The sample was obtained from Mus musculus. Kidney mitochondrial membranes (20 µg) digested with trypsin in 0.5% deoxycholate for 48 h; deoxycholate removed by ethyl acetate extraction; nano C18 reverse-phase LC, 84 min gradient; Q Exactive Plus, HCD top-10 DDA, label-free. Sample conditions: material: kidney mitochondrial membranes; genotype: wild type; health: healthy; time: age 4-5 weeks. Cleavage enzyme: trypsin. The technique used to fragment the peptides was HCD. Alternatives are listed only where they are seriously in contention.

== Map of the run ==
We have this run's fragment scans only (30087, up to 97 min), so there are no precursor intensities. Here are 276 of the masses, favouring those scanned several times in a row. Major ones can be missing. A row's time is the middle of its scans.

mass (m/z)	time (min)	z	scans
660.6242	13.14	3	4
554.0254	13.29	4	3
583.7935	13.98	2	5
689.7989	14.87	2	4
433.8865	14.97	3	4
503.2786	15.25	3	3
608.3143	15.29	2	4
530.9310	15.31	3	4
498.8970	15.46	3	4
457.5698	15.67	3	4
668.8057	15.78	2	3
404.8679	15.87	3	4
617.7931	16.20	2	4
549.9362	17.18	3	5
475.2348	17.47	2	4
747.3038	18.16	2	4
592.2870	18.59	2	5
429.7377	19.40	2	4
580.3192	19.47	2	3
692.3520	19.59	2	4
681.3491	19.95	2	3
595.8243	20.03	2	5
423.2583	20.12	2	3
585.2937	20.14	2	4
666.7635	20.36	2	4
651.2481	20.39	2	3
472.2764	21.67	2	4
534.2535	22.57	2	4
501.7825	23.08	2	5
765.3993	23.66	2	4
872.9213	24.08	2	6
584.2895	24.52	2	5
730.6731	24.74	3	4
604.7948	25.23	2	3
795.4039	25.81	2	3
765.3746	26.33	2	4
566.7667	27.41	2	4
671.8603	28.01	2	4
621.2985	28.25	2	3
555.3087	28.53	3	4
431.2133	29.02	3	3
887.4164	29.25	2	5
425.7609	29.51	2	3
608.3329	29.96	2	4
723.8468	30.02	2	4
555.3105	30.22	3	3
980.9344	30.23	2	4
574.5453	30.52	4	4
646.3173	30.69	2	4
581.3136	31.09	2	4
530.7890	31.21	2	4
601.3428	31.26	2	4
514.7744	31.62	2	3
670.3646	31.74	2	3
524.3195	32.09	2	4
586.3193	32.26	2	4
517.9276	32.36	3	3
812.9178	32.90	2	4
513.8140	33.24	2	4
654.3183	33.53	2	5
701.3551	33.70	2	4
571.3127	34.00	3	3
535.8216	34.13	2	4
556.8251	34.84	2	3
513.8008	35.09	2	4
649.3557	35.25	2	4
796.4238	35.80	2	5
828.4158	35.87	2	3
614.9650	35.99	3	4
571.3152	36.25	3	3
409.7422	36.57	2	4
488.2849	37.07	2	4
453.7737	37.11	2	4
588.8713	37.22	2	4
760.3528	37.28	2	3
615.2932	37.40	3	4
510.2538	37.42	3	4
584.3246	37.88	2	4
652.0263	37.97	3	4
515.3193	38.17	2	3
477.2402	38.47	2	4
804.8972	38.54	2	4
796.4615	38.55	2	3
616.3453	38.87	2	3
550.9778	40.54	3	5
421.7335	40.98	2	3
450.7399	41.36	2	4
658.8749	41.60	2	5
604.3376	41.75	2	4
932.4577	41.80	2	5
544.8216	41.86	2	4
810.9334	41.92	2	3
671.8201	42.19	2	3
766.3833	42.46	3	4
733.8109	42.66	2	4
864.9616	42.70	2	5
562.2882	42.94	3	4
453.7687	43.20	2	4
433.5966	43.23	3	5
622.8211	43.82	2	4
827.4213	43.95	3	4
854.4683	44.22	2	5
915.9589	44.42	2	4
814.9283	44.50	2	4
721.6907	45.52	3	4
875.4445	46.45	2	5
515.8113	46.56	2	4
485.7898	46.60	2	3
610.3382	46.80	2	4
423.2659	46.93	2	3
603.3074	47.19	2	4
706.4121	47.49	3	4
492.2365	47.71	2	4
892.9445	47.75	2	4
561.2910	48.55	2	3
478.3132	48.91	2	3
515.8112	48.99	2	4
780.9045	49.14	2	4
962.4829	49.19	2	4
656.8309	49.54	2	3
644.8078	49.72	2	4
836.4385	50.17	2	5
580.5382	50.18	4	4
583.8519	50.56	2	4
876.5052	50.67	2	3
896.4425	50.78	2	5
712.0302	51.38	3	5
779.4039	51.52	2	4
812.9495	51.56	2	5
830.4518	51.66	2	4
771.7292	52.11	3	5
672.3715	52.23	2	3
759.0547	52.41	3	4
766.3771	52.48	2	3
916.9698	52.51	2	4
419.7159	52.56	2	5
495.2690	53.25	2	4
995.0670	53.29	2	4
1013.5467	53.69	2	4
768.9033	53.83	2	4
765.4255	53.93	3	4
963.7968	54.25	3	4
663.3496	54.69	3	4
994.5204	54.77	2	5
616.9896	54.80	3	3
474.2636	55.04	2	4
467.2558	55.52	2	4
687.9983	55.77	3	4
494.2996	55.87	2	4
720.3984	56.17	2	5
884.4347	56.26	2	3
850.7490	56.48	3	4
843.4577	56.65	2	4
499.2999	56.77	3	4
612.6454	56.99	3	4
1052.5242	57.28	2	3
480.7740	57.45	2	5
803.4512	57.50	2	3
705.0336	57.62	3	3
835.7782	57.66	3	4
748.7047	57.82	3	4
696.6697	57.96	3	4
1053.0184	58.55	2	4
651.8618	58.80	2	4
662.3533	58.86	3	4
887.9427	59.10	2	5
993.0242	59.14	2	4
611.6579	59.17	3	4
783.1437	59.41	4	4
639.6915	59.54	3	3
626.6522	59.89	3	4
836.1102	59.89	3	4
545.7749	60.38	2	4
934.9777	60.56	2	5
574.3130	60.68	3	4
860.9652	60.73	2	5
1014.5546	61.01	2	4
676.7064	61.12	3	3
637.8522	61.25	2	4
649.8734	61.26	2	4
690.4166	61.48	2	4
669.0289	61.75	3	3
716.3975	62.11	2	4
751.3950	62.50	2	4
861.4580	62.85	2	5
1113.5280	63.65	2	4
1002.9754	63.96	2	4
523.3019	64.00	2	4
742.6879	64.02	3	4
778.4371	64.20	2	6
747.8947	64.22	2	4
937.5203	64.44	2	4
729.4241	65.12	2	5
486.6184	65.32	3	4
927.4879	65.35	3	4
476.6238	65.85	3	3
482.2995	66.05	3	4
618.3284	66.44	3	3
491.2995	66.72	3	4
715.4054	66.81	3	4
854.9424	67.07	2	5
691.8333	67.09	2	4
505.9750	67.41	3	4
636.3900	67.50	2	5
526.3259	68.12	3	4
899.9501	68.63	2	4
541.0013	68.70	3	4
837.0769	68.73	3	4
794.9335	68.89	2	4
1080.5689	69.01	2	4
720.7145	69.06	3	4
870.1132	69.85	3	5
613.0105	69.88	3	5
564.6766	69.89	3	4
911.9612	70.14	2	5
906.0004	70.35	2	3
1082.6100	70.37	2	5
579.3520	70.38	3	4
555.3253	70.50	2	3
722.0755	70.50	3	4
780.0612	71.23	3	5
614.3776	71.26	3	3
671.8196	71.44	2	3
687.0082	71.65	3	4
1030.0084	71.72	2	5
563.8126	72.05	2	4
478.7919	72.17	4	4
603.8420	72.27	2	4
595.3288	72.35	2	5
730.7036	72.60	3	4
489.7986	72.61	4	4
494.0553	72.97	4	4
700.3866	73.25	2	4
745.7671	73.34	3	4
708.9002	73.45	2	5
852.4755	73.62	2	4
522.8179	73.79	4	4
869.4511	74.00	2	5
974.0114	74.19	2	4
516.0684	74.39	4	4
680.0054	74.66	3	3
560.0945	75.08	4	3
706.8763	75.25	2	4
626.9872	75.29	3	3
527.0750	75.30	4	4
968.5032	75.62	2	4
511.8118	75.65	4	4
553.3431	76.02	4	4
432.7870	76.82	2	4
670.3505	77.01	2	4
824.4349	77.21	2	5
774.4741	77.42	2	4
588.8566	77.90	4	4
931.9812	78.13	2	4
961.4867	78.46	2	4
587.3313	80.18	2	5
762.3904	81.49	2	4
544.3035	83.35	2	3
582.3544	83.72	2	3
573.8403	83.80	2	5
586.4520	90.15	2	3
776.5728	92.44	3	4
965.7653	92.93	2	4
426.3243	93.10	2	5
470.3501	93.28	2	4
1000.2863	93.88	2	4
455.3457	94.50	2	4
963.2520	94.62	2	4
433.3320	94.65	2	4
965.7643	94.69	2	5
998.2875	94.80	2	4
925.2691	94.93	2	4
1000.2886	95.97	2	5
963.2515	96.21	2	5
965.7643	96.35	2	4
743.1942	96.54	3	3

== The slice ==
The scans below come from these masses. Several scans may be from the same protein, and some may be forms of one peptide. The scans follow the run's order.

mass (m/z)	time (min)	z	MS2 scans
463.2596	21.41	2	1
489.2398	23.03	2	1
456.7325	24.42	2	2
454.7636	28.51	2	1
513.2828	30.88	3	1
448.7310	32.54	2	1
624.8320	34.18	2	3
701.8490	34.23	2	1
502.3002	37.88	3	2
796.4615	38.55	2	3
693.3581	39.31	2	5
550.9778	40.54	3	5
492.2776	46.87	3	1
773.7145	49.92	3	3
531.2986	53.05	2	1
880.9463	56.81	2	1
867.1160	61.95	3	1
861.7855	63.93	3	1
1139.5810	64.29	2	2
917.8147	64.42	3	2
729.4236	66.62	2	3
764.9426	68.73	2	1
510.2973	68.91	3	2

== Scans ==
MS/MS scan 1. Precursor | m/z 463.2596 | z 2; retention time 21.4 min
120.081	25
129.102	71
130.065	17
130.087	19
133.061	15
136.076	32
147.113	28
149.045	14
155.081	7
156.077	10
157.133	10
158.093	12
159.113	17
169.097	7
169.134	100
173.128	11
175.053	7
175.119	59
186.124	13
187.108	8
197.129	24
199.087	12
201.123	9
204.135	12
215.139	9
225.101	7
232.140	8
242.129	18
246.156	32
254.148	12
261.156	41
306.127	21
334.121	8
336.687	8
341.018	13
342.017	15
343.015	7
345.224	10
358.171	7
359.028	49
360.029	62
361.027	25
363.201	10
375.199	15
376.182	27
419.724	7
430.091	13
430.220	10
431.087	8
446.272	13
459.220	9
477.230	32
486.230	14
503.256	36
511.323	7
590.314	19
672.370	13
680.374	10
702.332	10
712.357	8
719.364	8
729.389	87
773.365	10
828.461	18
Candidate: PVGPETLGR 0.99
Peaks accounted for:
158.093  y1-NH3
169.134  a2
175.119  y1
197.129  b2
232.140  y2
254.148  b3
336.687  y6^2
345.224  y3
446.272  y4
672.370  y6
712.357  y7-NH3
729.389  y7
828.461  y8

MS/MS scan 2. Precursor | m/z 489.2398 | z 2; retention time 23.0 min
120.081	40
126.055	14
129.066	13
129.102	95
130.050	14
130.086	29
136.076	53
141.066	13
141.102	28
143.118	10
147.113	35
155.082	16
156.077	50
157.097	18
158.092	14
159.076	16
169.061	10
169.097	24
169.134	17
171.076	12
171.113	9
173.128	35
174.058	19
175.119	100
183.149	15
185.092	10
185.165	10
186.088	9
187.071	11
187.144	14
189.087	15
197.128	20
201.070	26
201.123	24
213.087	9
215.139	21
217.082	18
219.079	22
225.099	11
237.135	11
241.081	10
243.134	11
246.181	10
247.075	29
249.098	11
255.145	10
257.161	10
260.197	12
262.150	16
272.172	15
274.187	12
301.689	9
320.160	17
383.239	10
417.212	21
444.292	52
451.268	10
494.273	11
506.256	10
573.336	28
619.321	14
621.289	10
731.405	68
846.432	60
Candidate: MDGTEGLVR 0.99
Peaks accounted for:
158.092  y1-NH3
175.119  y1
219.079  a2
247.075  b2
257.161  y2-NH3
274.187  y2
444.292  y4
573.336  y5
731.405  y7
846.432  y8

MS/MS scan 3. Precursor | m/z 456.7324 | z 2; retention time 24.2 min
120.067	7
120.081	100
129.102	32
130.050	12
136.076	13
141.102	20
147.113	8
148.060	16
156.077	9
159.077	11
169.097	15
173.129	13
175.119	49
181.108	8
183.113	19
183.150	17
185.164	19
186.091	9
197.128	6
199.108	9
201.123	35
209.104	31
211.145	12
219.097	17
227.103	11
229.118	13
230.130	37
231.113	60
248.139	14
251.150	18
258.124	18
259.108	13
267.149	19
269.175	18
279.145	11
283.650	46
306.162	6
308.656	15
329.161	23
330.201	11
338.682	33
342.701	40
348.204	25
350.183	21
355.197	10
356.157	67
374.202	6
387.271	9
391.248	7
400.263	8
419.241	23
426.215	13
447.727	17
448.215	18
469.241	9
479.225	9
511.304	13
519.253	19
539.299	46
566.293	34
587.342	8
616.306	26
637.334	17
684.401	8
Candidate: QFAPIHAE 0.99
Peaks accounted for:
120.081  imm(F)
130.050  y1-H2O
148.060  y1
219.097  y2
248.139  a2
258.124  b2-H2O
259.108  b2-NH3
283.650  y5^2
329.161  b3-H2O
338.682  b6-H2O^2
348.204  internal PIH
356.157  y3
374.202  b7-H2O^2
419.241  internal APIH
426.215  b4-H2O
447.727  prec-H2O^2
448.215  prec-NH3^2
469.241  y4
539.299  b5-H2O
566.293  y5
637.334  y6

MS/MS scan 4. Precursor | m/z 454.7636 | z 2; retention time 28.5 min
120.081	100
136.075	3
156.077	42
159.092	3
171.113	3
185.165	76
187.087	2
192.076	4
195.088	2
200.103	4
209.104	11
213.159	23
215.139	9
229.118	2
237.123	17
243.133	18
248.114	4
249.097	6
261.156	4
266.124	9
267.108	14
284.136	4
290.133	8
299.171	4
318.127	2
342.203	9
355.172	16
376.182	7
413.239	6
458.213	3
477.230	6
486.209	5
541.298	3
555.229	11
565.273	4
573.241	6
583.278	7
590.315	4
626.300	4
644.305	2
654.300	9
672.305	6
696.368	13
Candidate: LVLEVAQH 0.99
Peaks accounted for:
156.077  y1
171.113  internal VA
185.165  a2
200.103  internal AQ
213.159  b2
215.139  internal LE-CO
229.118  internal EV
243.133  internal LE
266.124  y2-H2O
267.108  y2-NH3
284.136  y2
299.171  internal VAQ
342.203  internal VLE
355.172  y3
413.239  internal LEVA
565.273  y5-H2O
583.278  y5
696.368  y6

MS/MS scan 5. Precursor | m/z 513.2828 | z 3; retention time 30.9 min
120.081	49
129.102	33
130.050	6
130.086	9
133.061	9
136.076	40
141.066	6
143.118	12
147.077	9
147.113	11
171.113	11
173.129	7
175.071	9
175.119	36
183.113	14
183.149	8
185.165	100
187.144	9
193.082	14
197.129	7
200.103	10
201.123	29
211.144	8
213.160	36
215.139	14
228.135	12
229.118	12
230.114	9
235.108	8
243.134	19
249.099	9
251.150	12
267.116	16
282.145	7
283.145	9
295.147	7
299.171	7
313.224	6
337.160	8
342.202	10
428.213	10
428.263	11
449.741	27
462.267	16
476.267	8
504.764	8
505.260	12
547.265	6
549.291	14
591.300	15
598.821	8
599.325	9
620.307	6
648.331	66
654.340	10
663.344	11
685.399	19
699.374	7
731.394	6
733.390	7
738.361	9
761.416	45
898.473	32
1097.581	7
Candidate: VLEVAQHLGESTVR 0.99
Peaks accounted for:
143.118  internal VA-CO
171.113  internal VA
173.129  internal TV-CO
175.119  y1
183.113  internal TV-H2O
185.165  a2
200.103  internal AQ
201.123  internal TV
213.160  b2
215.139  internal LE-CO
229.118  internal EV
243.134  internal LE
251.150  internal HL
299.171  internal VAQ
337.160  internal AQH
342.202  b3
428.213  internal EVAQ
449.741  y8^2
462.267  y4
504.764  y9-H2O^2
505.260  y9-NH3^2
549.291  y10^2
598.821  y11^2
599.325  y11^2 isotope
648.331  y6
654.340  y12-H2O^2
663.344  y12^2
761.416  y7
898.473  y8

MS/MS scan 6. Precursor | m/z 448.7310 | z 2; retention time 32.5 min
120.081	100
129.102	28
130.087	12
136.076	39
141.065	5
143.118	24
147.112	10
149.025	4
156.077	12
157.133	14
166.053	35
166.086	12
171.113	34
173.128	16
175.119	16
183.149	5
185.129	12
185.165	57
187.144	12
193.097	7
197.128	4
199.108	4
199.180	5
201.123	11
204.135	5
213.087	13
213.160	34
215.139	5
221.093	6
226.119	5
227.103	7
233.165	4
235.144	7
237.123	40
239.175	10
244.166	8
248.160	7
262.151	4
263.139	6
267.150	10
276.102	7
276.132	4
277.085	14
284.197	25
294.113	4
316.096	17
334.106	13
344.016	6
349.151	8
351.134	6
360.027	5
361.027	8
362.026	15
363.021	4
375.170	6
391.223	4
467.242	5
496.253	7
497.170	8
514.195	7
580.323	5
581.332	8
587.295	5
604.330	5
Candidate: VALVYGQM[+15.9949] 0.99
Peaks accounted for:
136.076  imm(Y)
143.118  a2
166.053  y1
171.113  b2
276.102  y2-H2O
277.085  y2-NH3
284.197  b3
294.113  y2
334.106  y3-NH3
349.151  internal YGQ
351.134  y3
497.170  y4-NH3
514.195  y4

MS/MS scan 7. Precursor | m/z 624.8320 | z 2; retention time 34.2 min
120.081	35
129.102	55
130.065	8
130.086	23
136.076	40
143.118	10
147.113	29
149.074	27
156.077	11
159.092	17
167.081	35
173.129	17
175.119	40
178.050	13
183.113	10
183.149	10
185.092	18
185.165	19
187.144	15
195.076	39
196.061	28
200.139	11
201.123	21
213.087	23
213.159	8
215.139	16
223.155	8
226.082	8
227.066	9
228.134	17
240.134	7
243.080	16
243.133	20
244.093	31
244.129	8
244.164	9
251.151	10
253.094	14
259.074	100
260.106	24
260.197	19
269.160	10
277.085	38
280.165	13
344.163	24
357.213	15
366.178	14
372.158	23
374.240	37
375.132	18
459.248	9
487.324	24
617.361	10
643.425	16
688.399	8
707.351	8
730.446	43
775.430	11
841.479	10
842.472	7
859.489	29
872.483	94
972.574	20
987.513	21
Candidate: EM[+15.9949]IESGVINLK 0.99
Peaks accounted for:
129.102  y1-H2O
130.086  y1-NH3
147.113  y1
213.087  b2-CH4SO
244.129  internal SGV
259.074  b2-H2O
260.197  y2
277.085  b2
357.213  y3-NH3
372.158  b3-H2O
374.240  y3
487.324  y4
730.446  y7
841.479  y8-H2O
859.489  y8
972.574  y9

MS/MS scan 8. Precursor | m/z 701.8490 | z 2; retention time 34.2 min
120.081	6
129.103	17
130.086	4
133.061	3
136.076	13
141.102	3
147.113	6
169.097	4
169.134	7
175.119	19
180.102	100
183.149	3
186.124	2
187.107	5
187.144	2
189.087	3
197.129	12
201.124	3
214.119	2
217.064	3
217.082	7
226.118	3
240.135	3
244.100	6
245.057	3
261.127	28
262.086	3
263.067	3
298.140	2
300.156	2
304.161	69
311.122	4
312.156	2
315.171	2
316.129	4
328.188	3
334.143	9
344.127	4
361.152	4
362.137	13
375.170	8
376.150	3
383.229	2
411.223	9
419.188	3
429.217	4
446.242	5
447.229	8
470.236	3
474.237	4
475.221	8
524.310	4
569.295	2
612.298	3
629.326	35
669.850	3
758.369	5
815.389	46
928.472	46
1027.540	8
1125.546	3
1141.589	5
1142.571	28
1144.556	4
Candidate: IM[+15.9949]N[+0.9840]VIGEPIDER 0.99
Peaks accounted for:
175.119  y1
197.129  b2-CH4SO
261.127  b2
263.067  internal M[+15.9949]N[+0.9840]
300.156  internal IGE
304.161  y2
312.156  b3-CH4SO
328.188  internal N[+0.9840]VI
362.137  internal M[+15.9949]N[+0.9840]V
376.150  b3
411.223  b4-CH4SO
419.188  y3
447.229  a4
475.221  b4
524.310  b5-CH4SO
612.298  y5-NH3
629.326  y5
669.850  prec-CH4SO^2
758.369  y6
815.389  y7
928.472  y8
1027.540  y9
1125.546  y10-NH3
1142.571  y10

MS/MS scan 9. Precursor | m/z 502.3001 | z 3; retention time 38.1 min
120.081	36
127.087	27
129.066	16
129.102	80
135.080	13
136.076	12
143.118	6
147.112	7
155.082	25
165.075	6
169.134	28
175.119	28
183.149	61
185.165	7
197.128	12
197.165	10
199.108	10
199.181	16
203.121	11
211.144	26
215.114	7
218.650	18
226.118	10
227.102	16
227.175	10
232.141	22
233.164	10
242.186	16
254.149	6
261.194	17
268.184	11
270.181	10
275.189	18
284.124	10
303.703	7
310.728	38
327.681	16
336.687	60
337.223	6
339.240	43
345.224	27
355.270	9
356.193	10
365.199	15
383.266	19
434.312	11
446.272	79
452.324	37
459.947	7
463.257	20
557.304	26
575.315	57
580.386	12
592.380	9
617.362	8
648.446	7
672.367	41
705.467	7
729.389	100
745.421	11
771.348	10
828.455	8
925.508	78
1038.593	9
Relative to scan 1, this peptide measures about 579.37 Da heavier. The peaks in common include that scan's y1, y2, y3, y4, y6, y6^2, y7 and y8.
Candidate: GAPIKIPVGPETLGR 0.99
Peaks accounted for:
127.087  internal GP-CO
129.066  b2
155.082  internal GP
169.134  internal PV-CO
175.119  y1
183.149  internal PI-CO
197.128  internal PV
199.108  internal PE-CO
211.144  internal PI
215.114  y2-NH3
226.118  b3
227.102  internal PE
232.141  y2
242.186  internal IK
254.149  internal PVG
284.124  internal GPE
327.681  y6-H2O^2
336.687  y6^2
339.240  internal PIK
345.224  y3
355.270  internal IKI
356.193  y7-H2O^2
365.199  y7^2
446.272  y4
452.324  internal PIKI
463.257  y9^2
557.304  y5-H2O
575.315  y5
580.386  b6
648.446  internal PIKIPV
672.367  y6
729.389  y7
828.455  y8
925.508  y9
1038.593  y10

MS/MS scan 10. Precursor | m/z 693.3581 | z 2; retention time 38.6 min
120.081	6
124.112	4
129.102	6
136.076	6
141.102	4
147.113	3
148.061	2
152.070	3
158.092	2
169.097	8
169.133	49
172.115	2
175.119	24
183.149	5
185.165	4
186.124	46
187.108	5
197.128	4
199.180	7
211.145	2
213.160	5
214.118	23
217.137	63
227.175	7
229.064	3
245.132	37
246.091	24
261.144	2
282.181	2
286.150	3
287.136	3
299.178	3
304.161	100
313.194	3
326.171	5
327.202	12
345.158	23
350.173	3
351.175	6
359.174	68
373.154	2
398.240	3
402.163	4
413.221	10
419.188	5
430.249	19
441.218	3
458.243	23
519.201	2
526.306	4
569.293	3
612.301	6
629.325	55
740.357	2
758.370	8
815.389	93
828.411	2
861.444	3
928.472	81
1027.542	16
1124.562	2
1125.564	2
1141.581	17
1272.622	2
Relative to scan 8, the neutral mass is about 16.98 Da lighter. The peaks in common include that scan's y1, y2, y3, y5, y6, y7, y8 and y9. Shifted by that mass: that scan's b3 to 359.174, b4 to 458.243.
Candidate: IMNVIGEPIDER 0.99
Peaks accounted for:
158.092  y1-NH3
175.119  y1
183.149  internal PI-CO
185.165  internal VI-CO
186.124  internal NV-CO
211.145  internal PI
213.160  internal VI
214.118  internal NV
217.137  a2
245.132  b2
246.091  internal MN
286.150  y2-H2O
287.136  y2-NH3
304.161  y2
326.171  internal PID
327.202  internal NVI
345.158  internal MNV
359.174  b3
402.163  y3-NH3
419.188  y3
430.249  a4
441.218  b4-NH3
458.243  b4
612.301  y5-NH3
629.325  y5
740.357  b7-NH3
758.370  y6
815.389  y7
928.472  y8
1027.542  y9
1124.562  y10-NH3
1125.564  y10-NH3 isotope
1141.581  y10
1272.622  y11

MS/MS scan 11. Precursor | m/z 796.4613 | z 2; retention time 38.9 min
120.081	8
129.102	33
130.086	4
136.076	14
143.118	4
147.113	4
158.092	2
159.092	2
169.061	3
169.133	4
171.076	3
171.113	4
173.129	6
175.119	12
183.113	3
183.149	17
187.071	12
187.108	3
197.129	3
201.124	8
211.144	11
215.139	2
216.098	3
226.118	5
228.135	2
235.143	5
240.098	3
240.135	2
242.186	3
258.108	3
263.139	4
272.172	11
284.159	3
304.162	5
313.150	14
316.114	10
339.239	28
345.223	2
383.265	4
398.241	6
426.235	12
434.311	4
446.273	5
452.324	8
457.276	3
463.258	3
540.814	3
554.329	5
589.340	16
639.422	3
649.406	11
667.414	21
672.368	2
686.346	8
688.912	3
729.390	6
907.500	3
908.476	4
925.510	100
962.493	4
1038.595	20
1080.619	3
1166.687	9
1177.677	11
Compared with scan 9, the neutral mass is about 87.03 Da heavier. The peaks in common include that scan's y1, y3, y4, y6, y7, y9, y9^2 and y10. Shifted by that mass: scan 9's b2 to 216.098 (b3 here), b3 to 313.150 (b4 here), b6 to 667.414 (b7 here).
Candidate: SGAPIKIPVGPETLGR 0.99
Peaks accounted for:
143.118  internal LG-CO
158.092  y1-NH3
169.133  internal PV-CO
171.113  internal LG
175.119  y1
183.149  internal PI-CO
197.129  internal PV
211.144  internal PI
215.139  internal TL
216.098  b3
226.118  internal GAP
242.186  internal IK
313.150  b4
339.239  internal PIK
345.223  y3
398.241  a5
426.235  b5
446.273  y4
452.324  internal PIKI
463.258  y9^2
554.329  b6
639.422  a7
649.406  b7-H2O
667.414  b7
672.368  y6
688.912  y13^2
729.390  y7
907.500  y9-H2O
908.476  y9-NH3
925.510  y9
1038.595  y10
1166.687  y11

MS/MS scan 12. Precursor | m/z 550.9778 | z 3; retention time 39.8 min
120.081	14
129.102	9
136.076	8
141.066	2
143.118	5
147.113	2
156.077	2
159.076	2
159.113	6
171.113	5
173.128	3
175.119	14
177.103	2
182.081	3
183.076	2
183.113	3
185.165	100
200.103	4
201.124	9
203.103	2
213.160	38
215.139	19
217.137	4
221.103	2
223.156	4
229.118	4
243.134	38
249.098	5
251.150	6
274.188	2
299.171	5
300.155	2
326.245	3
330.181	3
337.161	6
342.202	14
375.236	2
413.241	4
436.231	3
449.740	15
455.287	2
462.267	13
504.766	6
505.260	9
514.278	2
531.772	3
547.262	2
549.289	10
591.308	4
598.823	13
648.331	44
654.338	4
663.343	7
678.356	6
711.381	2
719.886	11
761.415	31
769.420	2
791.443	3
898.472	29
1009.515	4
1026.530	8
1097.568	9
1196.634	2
Compared with scan 5, this peptide measures about 113.09 Da heavier. Recurring here: that scan's y4, y6, y7, y8, y8^2, y10^2, y11^2 and y12^2. Shifted by that mass: that scan's b2 to 326.245 (b3 here), b3 to 455.287 (b4 here).
Candidate: LVLEVAQHLGESTVR 0.99
Peaks accounted for:
143.118  internal VA-CO
171.113  internal VA
173.128  internal TV-CO
175.119  y1
183.113  internal TV-H2O
185.165  a2
200.103  internal AQ
201.124  internal TV
213.160  b2
215.139  internal LE-CO
223.156  internal HL-CO
229.118  internal EV
243.134  internal LE
251.150  internal HL
274.188  y2
299.171  internal VAQ
300.155  internal EVA
326.245  b3
337.161  internal AQH
342.202  internal VLE
375.236  y3
413.241  internal LEVA
436.231  internal VAQH
449.740  y8^2
455.287  b4
462.267  y4
504.766  y9-H2O^2
505.260  y9-NH3^2
549.289  y10^2
591.308  y5
598.823  y11^2
648.331  y6
654.338  y12-H2O^2
663.343  y12^2
719.886  y13^2
761.415  y7
769.420  y14^2
898.472  y8
1009.515  y9-NH3
1026.530  y9
1097.568  y10
1196.634  y11

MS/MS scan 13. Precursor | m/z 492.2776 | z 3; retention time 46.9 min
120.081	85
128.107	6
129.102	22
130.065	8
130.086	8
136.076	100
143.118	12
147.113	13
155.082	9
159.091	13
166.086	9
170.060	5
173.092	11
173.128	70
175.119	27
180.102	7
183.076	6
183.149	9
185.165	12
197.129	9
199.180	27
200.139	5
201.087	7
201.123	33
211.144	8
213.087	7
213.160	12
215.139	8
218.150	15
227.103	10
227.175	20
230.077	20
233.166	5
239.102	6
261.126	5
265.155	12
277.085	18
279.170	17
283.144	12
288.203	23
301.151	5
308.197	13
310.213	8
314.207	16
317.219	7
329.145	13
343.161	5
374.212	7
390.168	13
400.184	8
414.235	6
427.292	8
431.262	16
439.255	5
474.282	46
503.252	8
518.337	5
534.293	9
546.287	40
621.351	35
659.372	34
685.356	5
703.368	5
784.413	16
Candidate: TVLIM[+15.9949]ELIN[+0.9840]NVAK 0.98
Peaks accounted for:
129.102  y1-H2O
130.086  y1-NH3
147.113  y1
173.128  a2
200.139  y2-H2O
201.123  b2
218.150  y2
314.207  b3
317.219  y3
329.145  internal N[+0.9840]NV
343.161  internal IN[+0.9840]N
374.212  internal LIM[+15.9949]
390.168  internal IM[+15.9949]E
400.184  internal N[+0.9840]NVA
414.235  y4-NH3
427.292  b4
431.262  y4
503.252  internal LIM[+15.9949]E
546.287  y5
659.372  y6
685.356  b6-H2O
703.368  b6

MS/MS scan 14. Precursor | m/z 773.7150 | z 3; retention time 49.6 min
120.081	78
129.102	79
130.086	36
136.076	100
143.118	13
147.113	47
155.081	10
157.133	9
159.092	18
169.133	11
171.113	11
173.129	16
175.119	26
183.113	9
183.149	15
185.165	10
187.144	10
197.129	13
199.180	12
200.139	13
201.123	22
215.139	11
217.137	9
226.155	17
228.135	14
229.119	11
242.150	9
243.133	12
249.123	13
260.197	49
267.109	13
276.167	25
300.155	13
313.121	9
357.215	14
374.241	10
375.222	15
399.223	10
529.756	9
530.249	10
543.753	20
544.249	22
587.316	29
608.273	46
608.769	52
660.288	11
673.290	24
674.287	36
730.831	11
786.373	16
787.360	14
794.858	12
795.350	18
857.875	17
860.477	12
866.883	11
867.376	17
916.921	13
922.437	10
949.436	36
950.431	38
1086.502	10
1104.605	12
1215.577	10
Candidate: TREGNDLYHEMIESGVIN[+0.9840]LK 0.35
Peaks accounted for:
129.102  y1-H2O
130.086  y1-NH3
136.076  imm(Y)
147.113  y1
260.197  y2
357.215  y7-H2O^2
375.222  y3
543.753  b9^2
608.273  b10^2
608.769  b10^2 isotope
673.290  b6
786.373  b7
794.858  b13^2
857.875  b15-H2O^2
860.477  y8
866.883  b15^2
949.436  b8
950.431  b8 isotope
1086.502  b9
1104.605  y10

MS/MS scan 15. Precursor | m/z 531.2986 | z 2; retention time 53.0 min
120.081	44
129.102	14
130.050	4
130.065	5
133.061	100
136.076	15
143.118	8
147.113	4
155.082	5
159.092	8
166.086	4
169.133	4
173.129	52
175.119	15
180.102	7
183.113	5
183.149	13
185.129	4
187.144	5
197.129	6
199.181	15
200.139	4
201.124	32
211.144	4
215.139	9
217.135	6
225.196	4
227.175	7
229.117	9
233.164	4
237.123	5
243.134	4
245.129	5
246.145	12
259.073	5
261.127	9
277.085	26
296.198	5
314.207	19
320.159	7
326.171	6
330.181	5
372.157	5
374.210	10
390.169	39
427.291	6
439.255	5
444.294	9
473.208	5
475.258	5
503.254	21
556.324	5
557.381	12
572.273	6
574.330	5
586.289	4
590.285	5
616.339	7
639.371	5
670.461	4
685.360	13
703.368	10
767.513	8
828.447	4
Relative to scan 13, the neutral mass is about 413.23 Da lighter. The peaks in common include scan 13's b2, b3, b4 and b6. Shifted by that mass: that scan's y5 to 133.061 (y1 here), y6 to 246.145 (y2 here).
Candidate: TVLIM[+15.9949]ELIN 0.99
Peaks accounted for:
133.061  y1
173.129  a2
183.113  b2-H2O
201.124  b2
229.117  y2-NH3
246.145  y2
296.198  b3-H2O
314.207  b3
372.157  internal IM[+15.9949]E-H2O
374.210  internal LIM[+15.9949]
390.169  internal IM[+15.9949]E
427.291  b4
503.254  internal LIM[+15.9949]E
574.330  b5
639.371  b6-CH4SO
685.360  b6-H2O
703.368  b6

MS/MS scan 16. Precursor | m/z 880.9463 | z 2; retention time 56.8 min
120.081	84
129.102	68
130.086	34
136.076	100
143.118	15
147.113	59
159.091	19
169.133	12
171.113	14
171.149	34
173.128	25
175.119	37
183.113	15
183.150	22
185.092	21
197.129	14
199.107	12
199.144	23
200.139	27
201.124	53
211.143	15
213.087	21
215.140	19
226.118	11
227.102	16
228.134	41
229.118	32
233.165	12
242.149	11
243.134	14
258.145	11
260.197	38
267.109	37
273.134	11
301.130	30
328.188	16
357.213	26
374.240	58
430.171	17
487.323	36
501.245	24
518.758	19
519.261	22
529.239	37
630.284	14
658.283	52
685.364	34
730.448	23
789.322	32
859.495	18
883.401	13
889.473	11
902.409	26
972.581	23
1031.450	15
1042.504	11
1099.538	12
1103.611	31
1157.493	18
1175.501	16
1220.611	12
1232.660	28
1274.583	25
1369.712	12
Relative to scan 7, the neutral mass is about 512.23 Da heavier. The peaks in common include scan 7's y1, y2, y3, y4, y7, y8 and y9. Shifted by that mass: scan 7's b2 to 789.322 (b6 here).
Candidate: DLYHEMIESGVINLK 0.99
Peaks accounted for:
129.102  y1-H2O
130.086  y1-NH3
136.076  imm(Y)
147.113  y1
200.139  internal IN-CO
201.124  a2
215.140  internal IE-CO
228.134  internal IN
229.118  b2
243.134  internal IE
260.197  y2
267.109  internal HE
273.134  internal YH-CO
301.130  internal YH
357.213  y3-NH3
374.240  y3
430.171  internal YHE
487.323  y4
501.245  a4
529.239  b4
630.284  a5
658.283  b5
685.364  y12^2
730.448  y7
789.322  b6
859.495  y8
902.409  b7
972.581  y9
1031.450  b8
1103.611  y10
1157.493  b10-H2O
1175.501  b10
1232.660  y11
1274.583  b11
1369.712  y12

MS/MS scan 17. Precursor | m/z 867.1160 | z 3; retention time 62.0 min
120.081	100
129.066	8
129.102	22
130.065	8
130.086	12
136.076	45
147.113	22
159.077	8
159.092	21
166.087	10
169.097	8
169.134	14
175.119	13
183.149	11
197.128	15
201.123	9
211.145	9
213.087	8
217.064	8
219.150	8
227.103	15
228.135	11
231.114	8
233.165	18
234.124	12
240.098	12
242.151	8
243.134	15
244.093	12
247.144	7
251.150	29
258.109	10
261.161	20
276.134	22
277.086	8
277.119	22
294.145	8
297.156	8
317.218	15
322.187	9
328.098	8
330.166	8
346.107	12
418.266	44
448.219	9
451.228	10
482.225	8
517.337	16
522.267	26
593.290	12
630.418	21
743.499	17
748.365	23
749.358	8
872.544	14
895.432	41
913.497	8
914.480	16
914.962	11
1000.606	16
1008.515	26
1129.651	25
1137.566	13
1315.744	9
Candidate: IHAEAPEFIEM[+15.9949]SVEQEILVTGIK 0.99
Peaks accounted for:
120.081  imm(F)
129.102  y1-H2O
130.086  y1-NH3
147.113  y1
159.077  internal TG
169.097  internal AP
201.123  y4-NH3^2
227.103  internal PE
233.165  internal FI-CO
240.098  internal EQ-H2O
243.134  internal IE
251.150  b2
258.109  internal EQ
261.161  internal FI
277.086  internal EM[+15.9949]
277.119  internal EF
317.218  y3
322.187  b3
418.266  y4
448.219  b8^2
451.228  b4
517.337  y5
522.267  b5
630.418  y6
743.499  y7
748.365  b7
872.544  y8
895.432  b8
1000.606  y9
1008.515  b9
1129.651  y10
1137.566  b10
1315.744  y12

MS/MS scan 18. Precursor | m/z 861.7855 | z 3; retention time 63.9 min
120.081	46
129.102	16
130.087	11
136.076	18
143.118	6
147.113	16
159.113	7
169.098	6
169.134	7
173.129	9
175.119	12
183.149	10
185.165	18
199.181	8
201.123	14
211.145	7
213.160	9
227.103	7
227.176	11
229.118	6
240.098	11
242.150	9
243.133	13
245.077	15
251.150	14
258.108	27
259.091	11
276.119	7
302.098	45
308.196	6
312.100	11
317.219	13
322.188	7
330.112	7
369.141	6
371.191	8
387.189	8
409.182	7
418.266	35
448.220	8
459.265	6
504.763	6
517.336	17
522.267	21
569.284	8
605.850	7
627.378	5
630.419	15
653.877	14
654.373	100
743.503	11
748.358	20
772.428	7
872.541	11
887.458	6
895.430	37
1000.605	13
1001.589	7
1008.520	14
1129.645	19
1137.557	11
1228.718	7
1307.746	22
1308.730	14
Compared with scan 17, this peptide measures about 15.99 Da lighter. The peaks in common include that scan's y3, y4, y5, y6, y7, y8, y9 and y10.
Candidate: IHAEAPEFIEMSVEQEILVTGIK 0.99
Peaks accounted for:
120.081  imm(F)
129.102  y1-H2O
130.087  y1-NH3
147.113  y1
159.113  y3^2
169.098  internal AP
185.165  internal LV-CO
199.181  internal IL-CO
201.123  y4-NH3^2
213.160  internal LV
227.103  internal PE
227.176  internal IL
229.118  internal VE
240.098  internal EQ-H2O
243.133  internal IE
251.150  b2
258.108  internal EQ
317.219  y3
322.188  b3
371.191  internal QEI
409.182  internal HAEA
418.266  y4
448.220  b8^2
504.763  b9^2
517.336  y5
522.267  b5
569.284  b10^2
630.419  y6
743.503  y7
748.358  b7
872.541  y8
895.430  b8
1000.605  y9
1008.520  b9
1129.645  y10
1137.557  b10
1228.718  y11

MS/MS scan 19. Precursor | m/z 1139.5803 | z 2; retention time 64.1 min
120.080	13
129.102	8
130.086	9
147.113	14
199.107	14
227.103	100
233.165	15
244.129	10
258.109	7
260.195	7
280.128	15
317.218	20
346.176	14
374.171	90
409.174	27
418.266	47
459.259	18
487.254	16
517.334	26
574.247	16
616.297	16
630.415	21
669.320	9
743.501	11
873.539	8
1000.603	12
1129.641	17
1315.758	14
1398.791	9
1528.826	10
Against scan 17, this peptide measures about 321.18 Da lighter. The peaks in common include scan 17's y1, y3, y4, y5, y6, y7, y9 and y10. Moved by the same mass: that scan's b8 to 574.247 (b5 here).
Candidate: EAPEFIEM[+15.9949]SVEQEILVTGIK 0.99
Peaks accounted for:
120.080  imm(F)
129.102  y1-H2O
130.086  y1-NH3
147.113  y1
199.107  internal PE-CO
227.103  internal PE
258.109  internal EQ
260.195  y2
280.128  b3-H2O
317.218  y3
374.171  internal PEF
409.174  b4-H2O
418.266  y4
487.254  internal PEFI
517.334  y5
574.247  b5
616.297  internal PEFIE
630.415  y6
669.320  b6-H2O
743.501  y7
1000.603  y9
1129.641  y10

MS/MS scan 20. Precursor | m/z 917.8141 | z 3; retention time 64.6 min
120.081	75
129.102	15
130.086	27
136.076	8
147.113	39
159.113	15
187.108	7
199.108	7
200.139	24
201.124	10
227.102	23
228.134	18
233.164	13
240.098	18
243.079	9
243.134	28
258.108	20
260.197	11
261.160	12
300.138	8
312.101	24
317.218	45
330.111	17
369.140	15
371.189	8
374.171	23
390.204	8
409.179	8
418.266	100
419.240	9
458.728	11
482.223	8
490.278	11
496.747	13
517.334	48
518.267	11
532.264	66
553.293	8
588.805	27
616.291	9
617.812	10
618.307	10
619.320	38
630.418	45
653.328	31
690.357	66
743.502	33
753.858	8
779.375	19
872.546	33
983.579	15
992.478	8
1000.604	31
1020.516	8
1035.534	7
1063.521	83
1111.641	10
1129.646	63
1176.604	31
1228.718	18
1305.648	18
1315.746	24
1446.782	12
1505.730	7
Relative to scan 18, this peptide measures about 168.09 Da heavier. Recurring here: scan 18's y4, y5, y6, y7, y8, y9, y10 and y11. Shifted by that mass, divided by the ion's charge: that scan's b2 to 419.240 (b4 here), b3 to 490.278 (b5 here), b5 to 690.357 (b7 here), b8 to 1063.521 (b10 here), b8^2 to 532.264 (b10^2 here).
Candidate: APIHAEAPEFIEMSVEQEILVTGIK 0.99
Peaks accounted for:
120.081  imm(F)
129.102  y1-H2O
130.086  y1-NH3
147.113  y1
159.113  y3^2
187.108  internal SV
199.108  internal PE-CO
201.124  y4-NH3^2
227.102  internal PE
233.164  internal FI-CO
240.098  internal EQ-H2O
243.134  internal IE
258.108  internal EQ
260.197  y2
261.160  internal FI
317.218  y3
374.171  internal PEF
390.204  internal EFI
418.266  y4
419.240  b4
458.728  b9^2
490.278  b5
517.334  y5
532.264  b10^2
588.805  b11^2
619.320  b6
630.418  y6
653.328  b12^2
690.357  b7
743.502  y7
872.546  y8
983.579  y9-NH3
1000.604  y9
1063.521  b10
1111.641  y10-H2O
1129.646  y10
1176.604  b11
1228.718  y11
1305.648  b12
1315.746  y12
1446.782  y13

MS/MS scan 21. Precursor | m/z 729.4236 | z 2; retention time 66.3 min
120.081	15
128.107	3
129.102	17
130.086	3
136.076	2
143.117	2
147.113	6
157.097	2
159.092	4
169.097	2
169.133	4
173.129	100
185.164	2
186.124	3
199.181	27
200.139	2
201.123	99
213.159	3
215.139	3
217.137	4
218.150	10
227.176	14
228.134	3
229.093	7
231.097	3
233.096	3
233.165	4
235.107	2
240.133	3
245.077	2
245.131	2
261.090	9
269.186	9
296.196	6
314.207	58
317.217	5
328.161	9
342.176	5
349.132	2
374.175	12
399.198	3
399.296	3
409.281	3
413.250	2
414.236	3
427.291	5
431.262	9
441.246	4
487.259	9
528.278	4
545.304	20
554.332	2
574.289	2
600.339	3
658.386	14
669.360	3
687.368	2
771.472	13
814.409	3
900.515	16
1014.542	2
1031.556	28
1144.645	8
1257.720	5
Against scan 13, the neutral mass is about 16.98 Da lighter. The peaks in common include scan 13's b2, b3, b4, y1, y2, y3 and y4.
Candidate: TVLIMELINNVAK 0.99
Peaks accounted for:
129.102  y1-H2O
130.086  y1-NH3
147.113  y1
173.129  a2
185.164  internal VL-CO
199.181  internal LI-CO
200.139  y2-H2O
201.123  b2
213.159  internal VL
217.137  internal IM-CO
218.150  y2
227.176  internal LI
228.134  internal IN
229.093  internal NN
233.096  internal ME-CO
245.131  internal IM
261.090  internal ME
296.196  b3-H2O
314.207  b3
317.217  y3
328.161  internal NNV
342.176  internal INN
374.175  internal IME
399.198  internal NNVA
399.296  a4
409.281  b4-H2O
413.250  y4-H2O
414.236  y4-NH3
427.291  b4
431.262  y4
441.246  internal INNV
487.259  internal LIME
528.278  y5-NH3
545.304  y5
658.386  y6
669.360  b6-H2O
687.368  b6
771.472  y7
900.515  y8
1031.556  y9
1144.645  y10
1257.720  y11

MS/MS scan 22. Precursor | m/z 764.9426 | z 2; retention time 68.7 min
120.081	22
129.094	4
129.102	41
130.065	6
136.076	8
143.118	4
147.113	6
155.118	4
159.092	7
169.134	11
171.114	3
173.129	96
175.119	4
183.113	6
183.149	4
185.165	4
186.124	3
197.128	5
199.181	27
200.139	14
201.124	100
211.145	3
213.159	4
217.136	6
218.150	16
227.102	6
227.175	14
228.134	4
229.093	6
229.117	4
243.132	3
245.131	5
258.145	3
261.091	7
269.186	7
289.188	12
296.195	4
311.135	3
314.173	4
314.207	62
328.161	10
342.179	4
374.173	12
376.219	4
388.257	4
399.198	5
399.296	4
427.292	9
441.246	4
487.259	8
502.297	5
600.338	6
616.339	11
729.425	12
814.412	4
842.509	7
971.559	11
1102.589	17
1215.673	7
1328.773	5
Compared with scan 21, the neutral mass is about 71.04 Da heavier. Shared peaks include that scan's b2, b3 and b4. Moved by the same mass: that scan's y1 to 218.150 (y2 here), y2 to 289.188 (y3 here), y3 to 388.257 (y4 here), y4 to 502.297 (y5 here), y5 to 616.339 (y6 here).
Candidate: TVLIMELINNVAKA 0.99
Peaks accounted for:
143.118  internal VA-CO
171.114  internal VA
173.129  a2
183.113  b2-H2O
185.165  internal VL-CO
199.181  internal LI-CO
200.139  y2-H2O
201.124  b2
213.159  internal VL
217.136  internal IM-CO
218.150  y2
227.175  internal LI
228.134  internal IN
229.093  internal NN
243.132  internal EL
245.131  internal IM
261.091  internal ME
289.188  y3
296.195  b3-H2O
314.207  b3
328.161  internal NNV
342.179  internal INN
374.173  internal IME
388.257  y4
399.198  internal NNVA
399.296  a4
427.292  b4
441.246  internal INNV
487.259  internal LIME
502.297  y5
616.339  y6
729.425  y7
842.509  y8
971.559  y9
1102.589  y10
1215.673  y11
1328.773  y12

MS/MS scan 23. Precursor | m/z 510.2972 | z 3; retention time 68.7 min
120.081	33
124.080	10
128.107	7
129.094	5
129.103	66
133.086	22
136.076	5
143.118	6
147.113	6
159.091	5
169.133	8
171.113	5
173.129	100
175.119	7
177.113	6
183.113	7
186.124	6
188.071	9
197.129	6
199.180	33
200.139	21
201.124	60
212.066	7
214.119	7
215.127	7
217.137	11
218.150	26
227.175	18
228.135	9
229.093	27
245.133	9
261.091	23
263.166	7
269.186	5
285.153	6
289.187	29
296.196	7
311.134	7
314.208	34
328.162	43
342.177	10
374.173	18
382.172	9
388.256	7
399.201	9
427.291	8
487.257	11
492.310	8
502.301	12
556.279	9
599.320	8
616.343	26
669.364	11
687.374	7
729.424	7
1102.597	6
Same neutral mass as scan 22, at another charge and at about the same time. Shared peaks include scan 22's b4, y2, y3, y4, y5, y6, y7 and y10.
Candidate: TVLIMELINNVAKA 0.99
Peaks accounted for:
143.118  internal VA-CO
171.113  internal VA
173.129  a2
183.113  b2-H2O
186.124  internal NV-CO
199.180  internal LI-CO
200.139  y2-H2O
201.124  b2
214.119  internal NV
217.137  internal IM-CO
218.150  y2
227.175  internal LI
228.135  internal IN
229.093  internal NN
245.133  internal IM
261.091  internal ME
289.187  y3
296.196  b3-H2O
314.208  b3
328.162  internal NNV
342.177  internal INN
374.173  internal IME
388.256  y4
399.201  internal NNVA
427.291  b4
487.257  internal LIME
502.301  y5
599.320  y6-NH3
616.343  y6
669.364  b6-H2O
687.374  b6
729.424  y7
1102.597  y10

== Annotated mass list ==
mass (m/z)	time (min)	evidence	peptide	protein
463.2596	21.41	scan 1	PVGPETLGR	Atp5f1b
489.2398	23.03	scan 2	MDGTEGLVR	Atp5f1b
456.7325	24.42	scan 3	QFAPIHAE	Atp5f1b
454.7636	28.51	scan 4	LVLEVAQH	Atp5f1b
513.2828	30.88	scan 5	VLEVAQHLGESTVR	Atp5f1b
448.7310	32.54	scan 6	VALVYGQM[+15.9949]	Atp5f1b
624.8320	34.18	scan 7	EM[+15.9949]IESGVINLK	Atp5f1b
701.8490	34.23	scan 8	IM[+15.9949]N[+0.9840]VIGEPIDER	Atp5f1b
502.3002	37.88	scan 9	GAPIKIPVGPETLGR	Atp5f1b
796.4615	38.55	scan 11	SGAPIKIPVGPETLGR	Atp5f1b
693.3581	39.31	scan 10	IMNVIGEPIDER	Atp5f1b
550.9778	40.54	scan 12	LVLEVAQHLGESTVR	Atp5f1b
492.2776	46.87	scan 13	TVLIM[+15.9949]ELIN[+0.9840]NVAK	Atp5f1b
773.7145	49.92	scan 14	TREGNDLYHEMIESGVIN[+0.9840]LK (only a guess)	Atp5f1b, if the peptide is right
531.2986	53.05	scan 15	TVLIM[+15.9949]ELIN	Atp5f1b
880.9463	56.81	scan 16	DLYHEMIESGVINLK	Atp5f1b
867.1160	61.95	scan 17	IHAEAPEFIEM[+15.9949]SVEQEILVTGIK	Atp5f1b
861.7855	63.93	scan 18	IHAEAPEFIEMSVEQEILVTGIK	Atp5f1b
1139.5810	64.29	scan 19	EAPEFIEM[+15.9949]SVEQEILVTGIK	Atp5f1b
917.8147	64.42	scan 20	APIHAEAPEFIEMSVEQEILVTGIK	Atp5f1b
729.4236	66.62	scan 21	TVLIMELINNVAK	Atp5f1b
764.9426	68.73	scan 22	TVLIMELINNVAKA	Atp5f1b
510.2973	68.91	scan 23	TVLIMELINNVAKA	Atp5f1b

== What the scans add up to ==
- Scans 1, 2, 3, 4, 5, 6, 7, 8, 9, 10, 11, 12, 13, 15, 16, 17, 18, 19, 20, 21, 22 and 23: 18 peptides of ATP synthase F(1) complex catalytic subunit beta, mitochondrial (Atp5f1b, P56480). These scans cover residues 95-109, 113-121, 128-155, 162-188, 213-226, 245-259 and 265-272 of its 529 residues. Scan 14 may belong here too.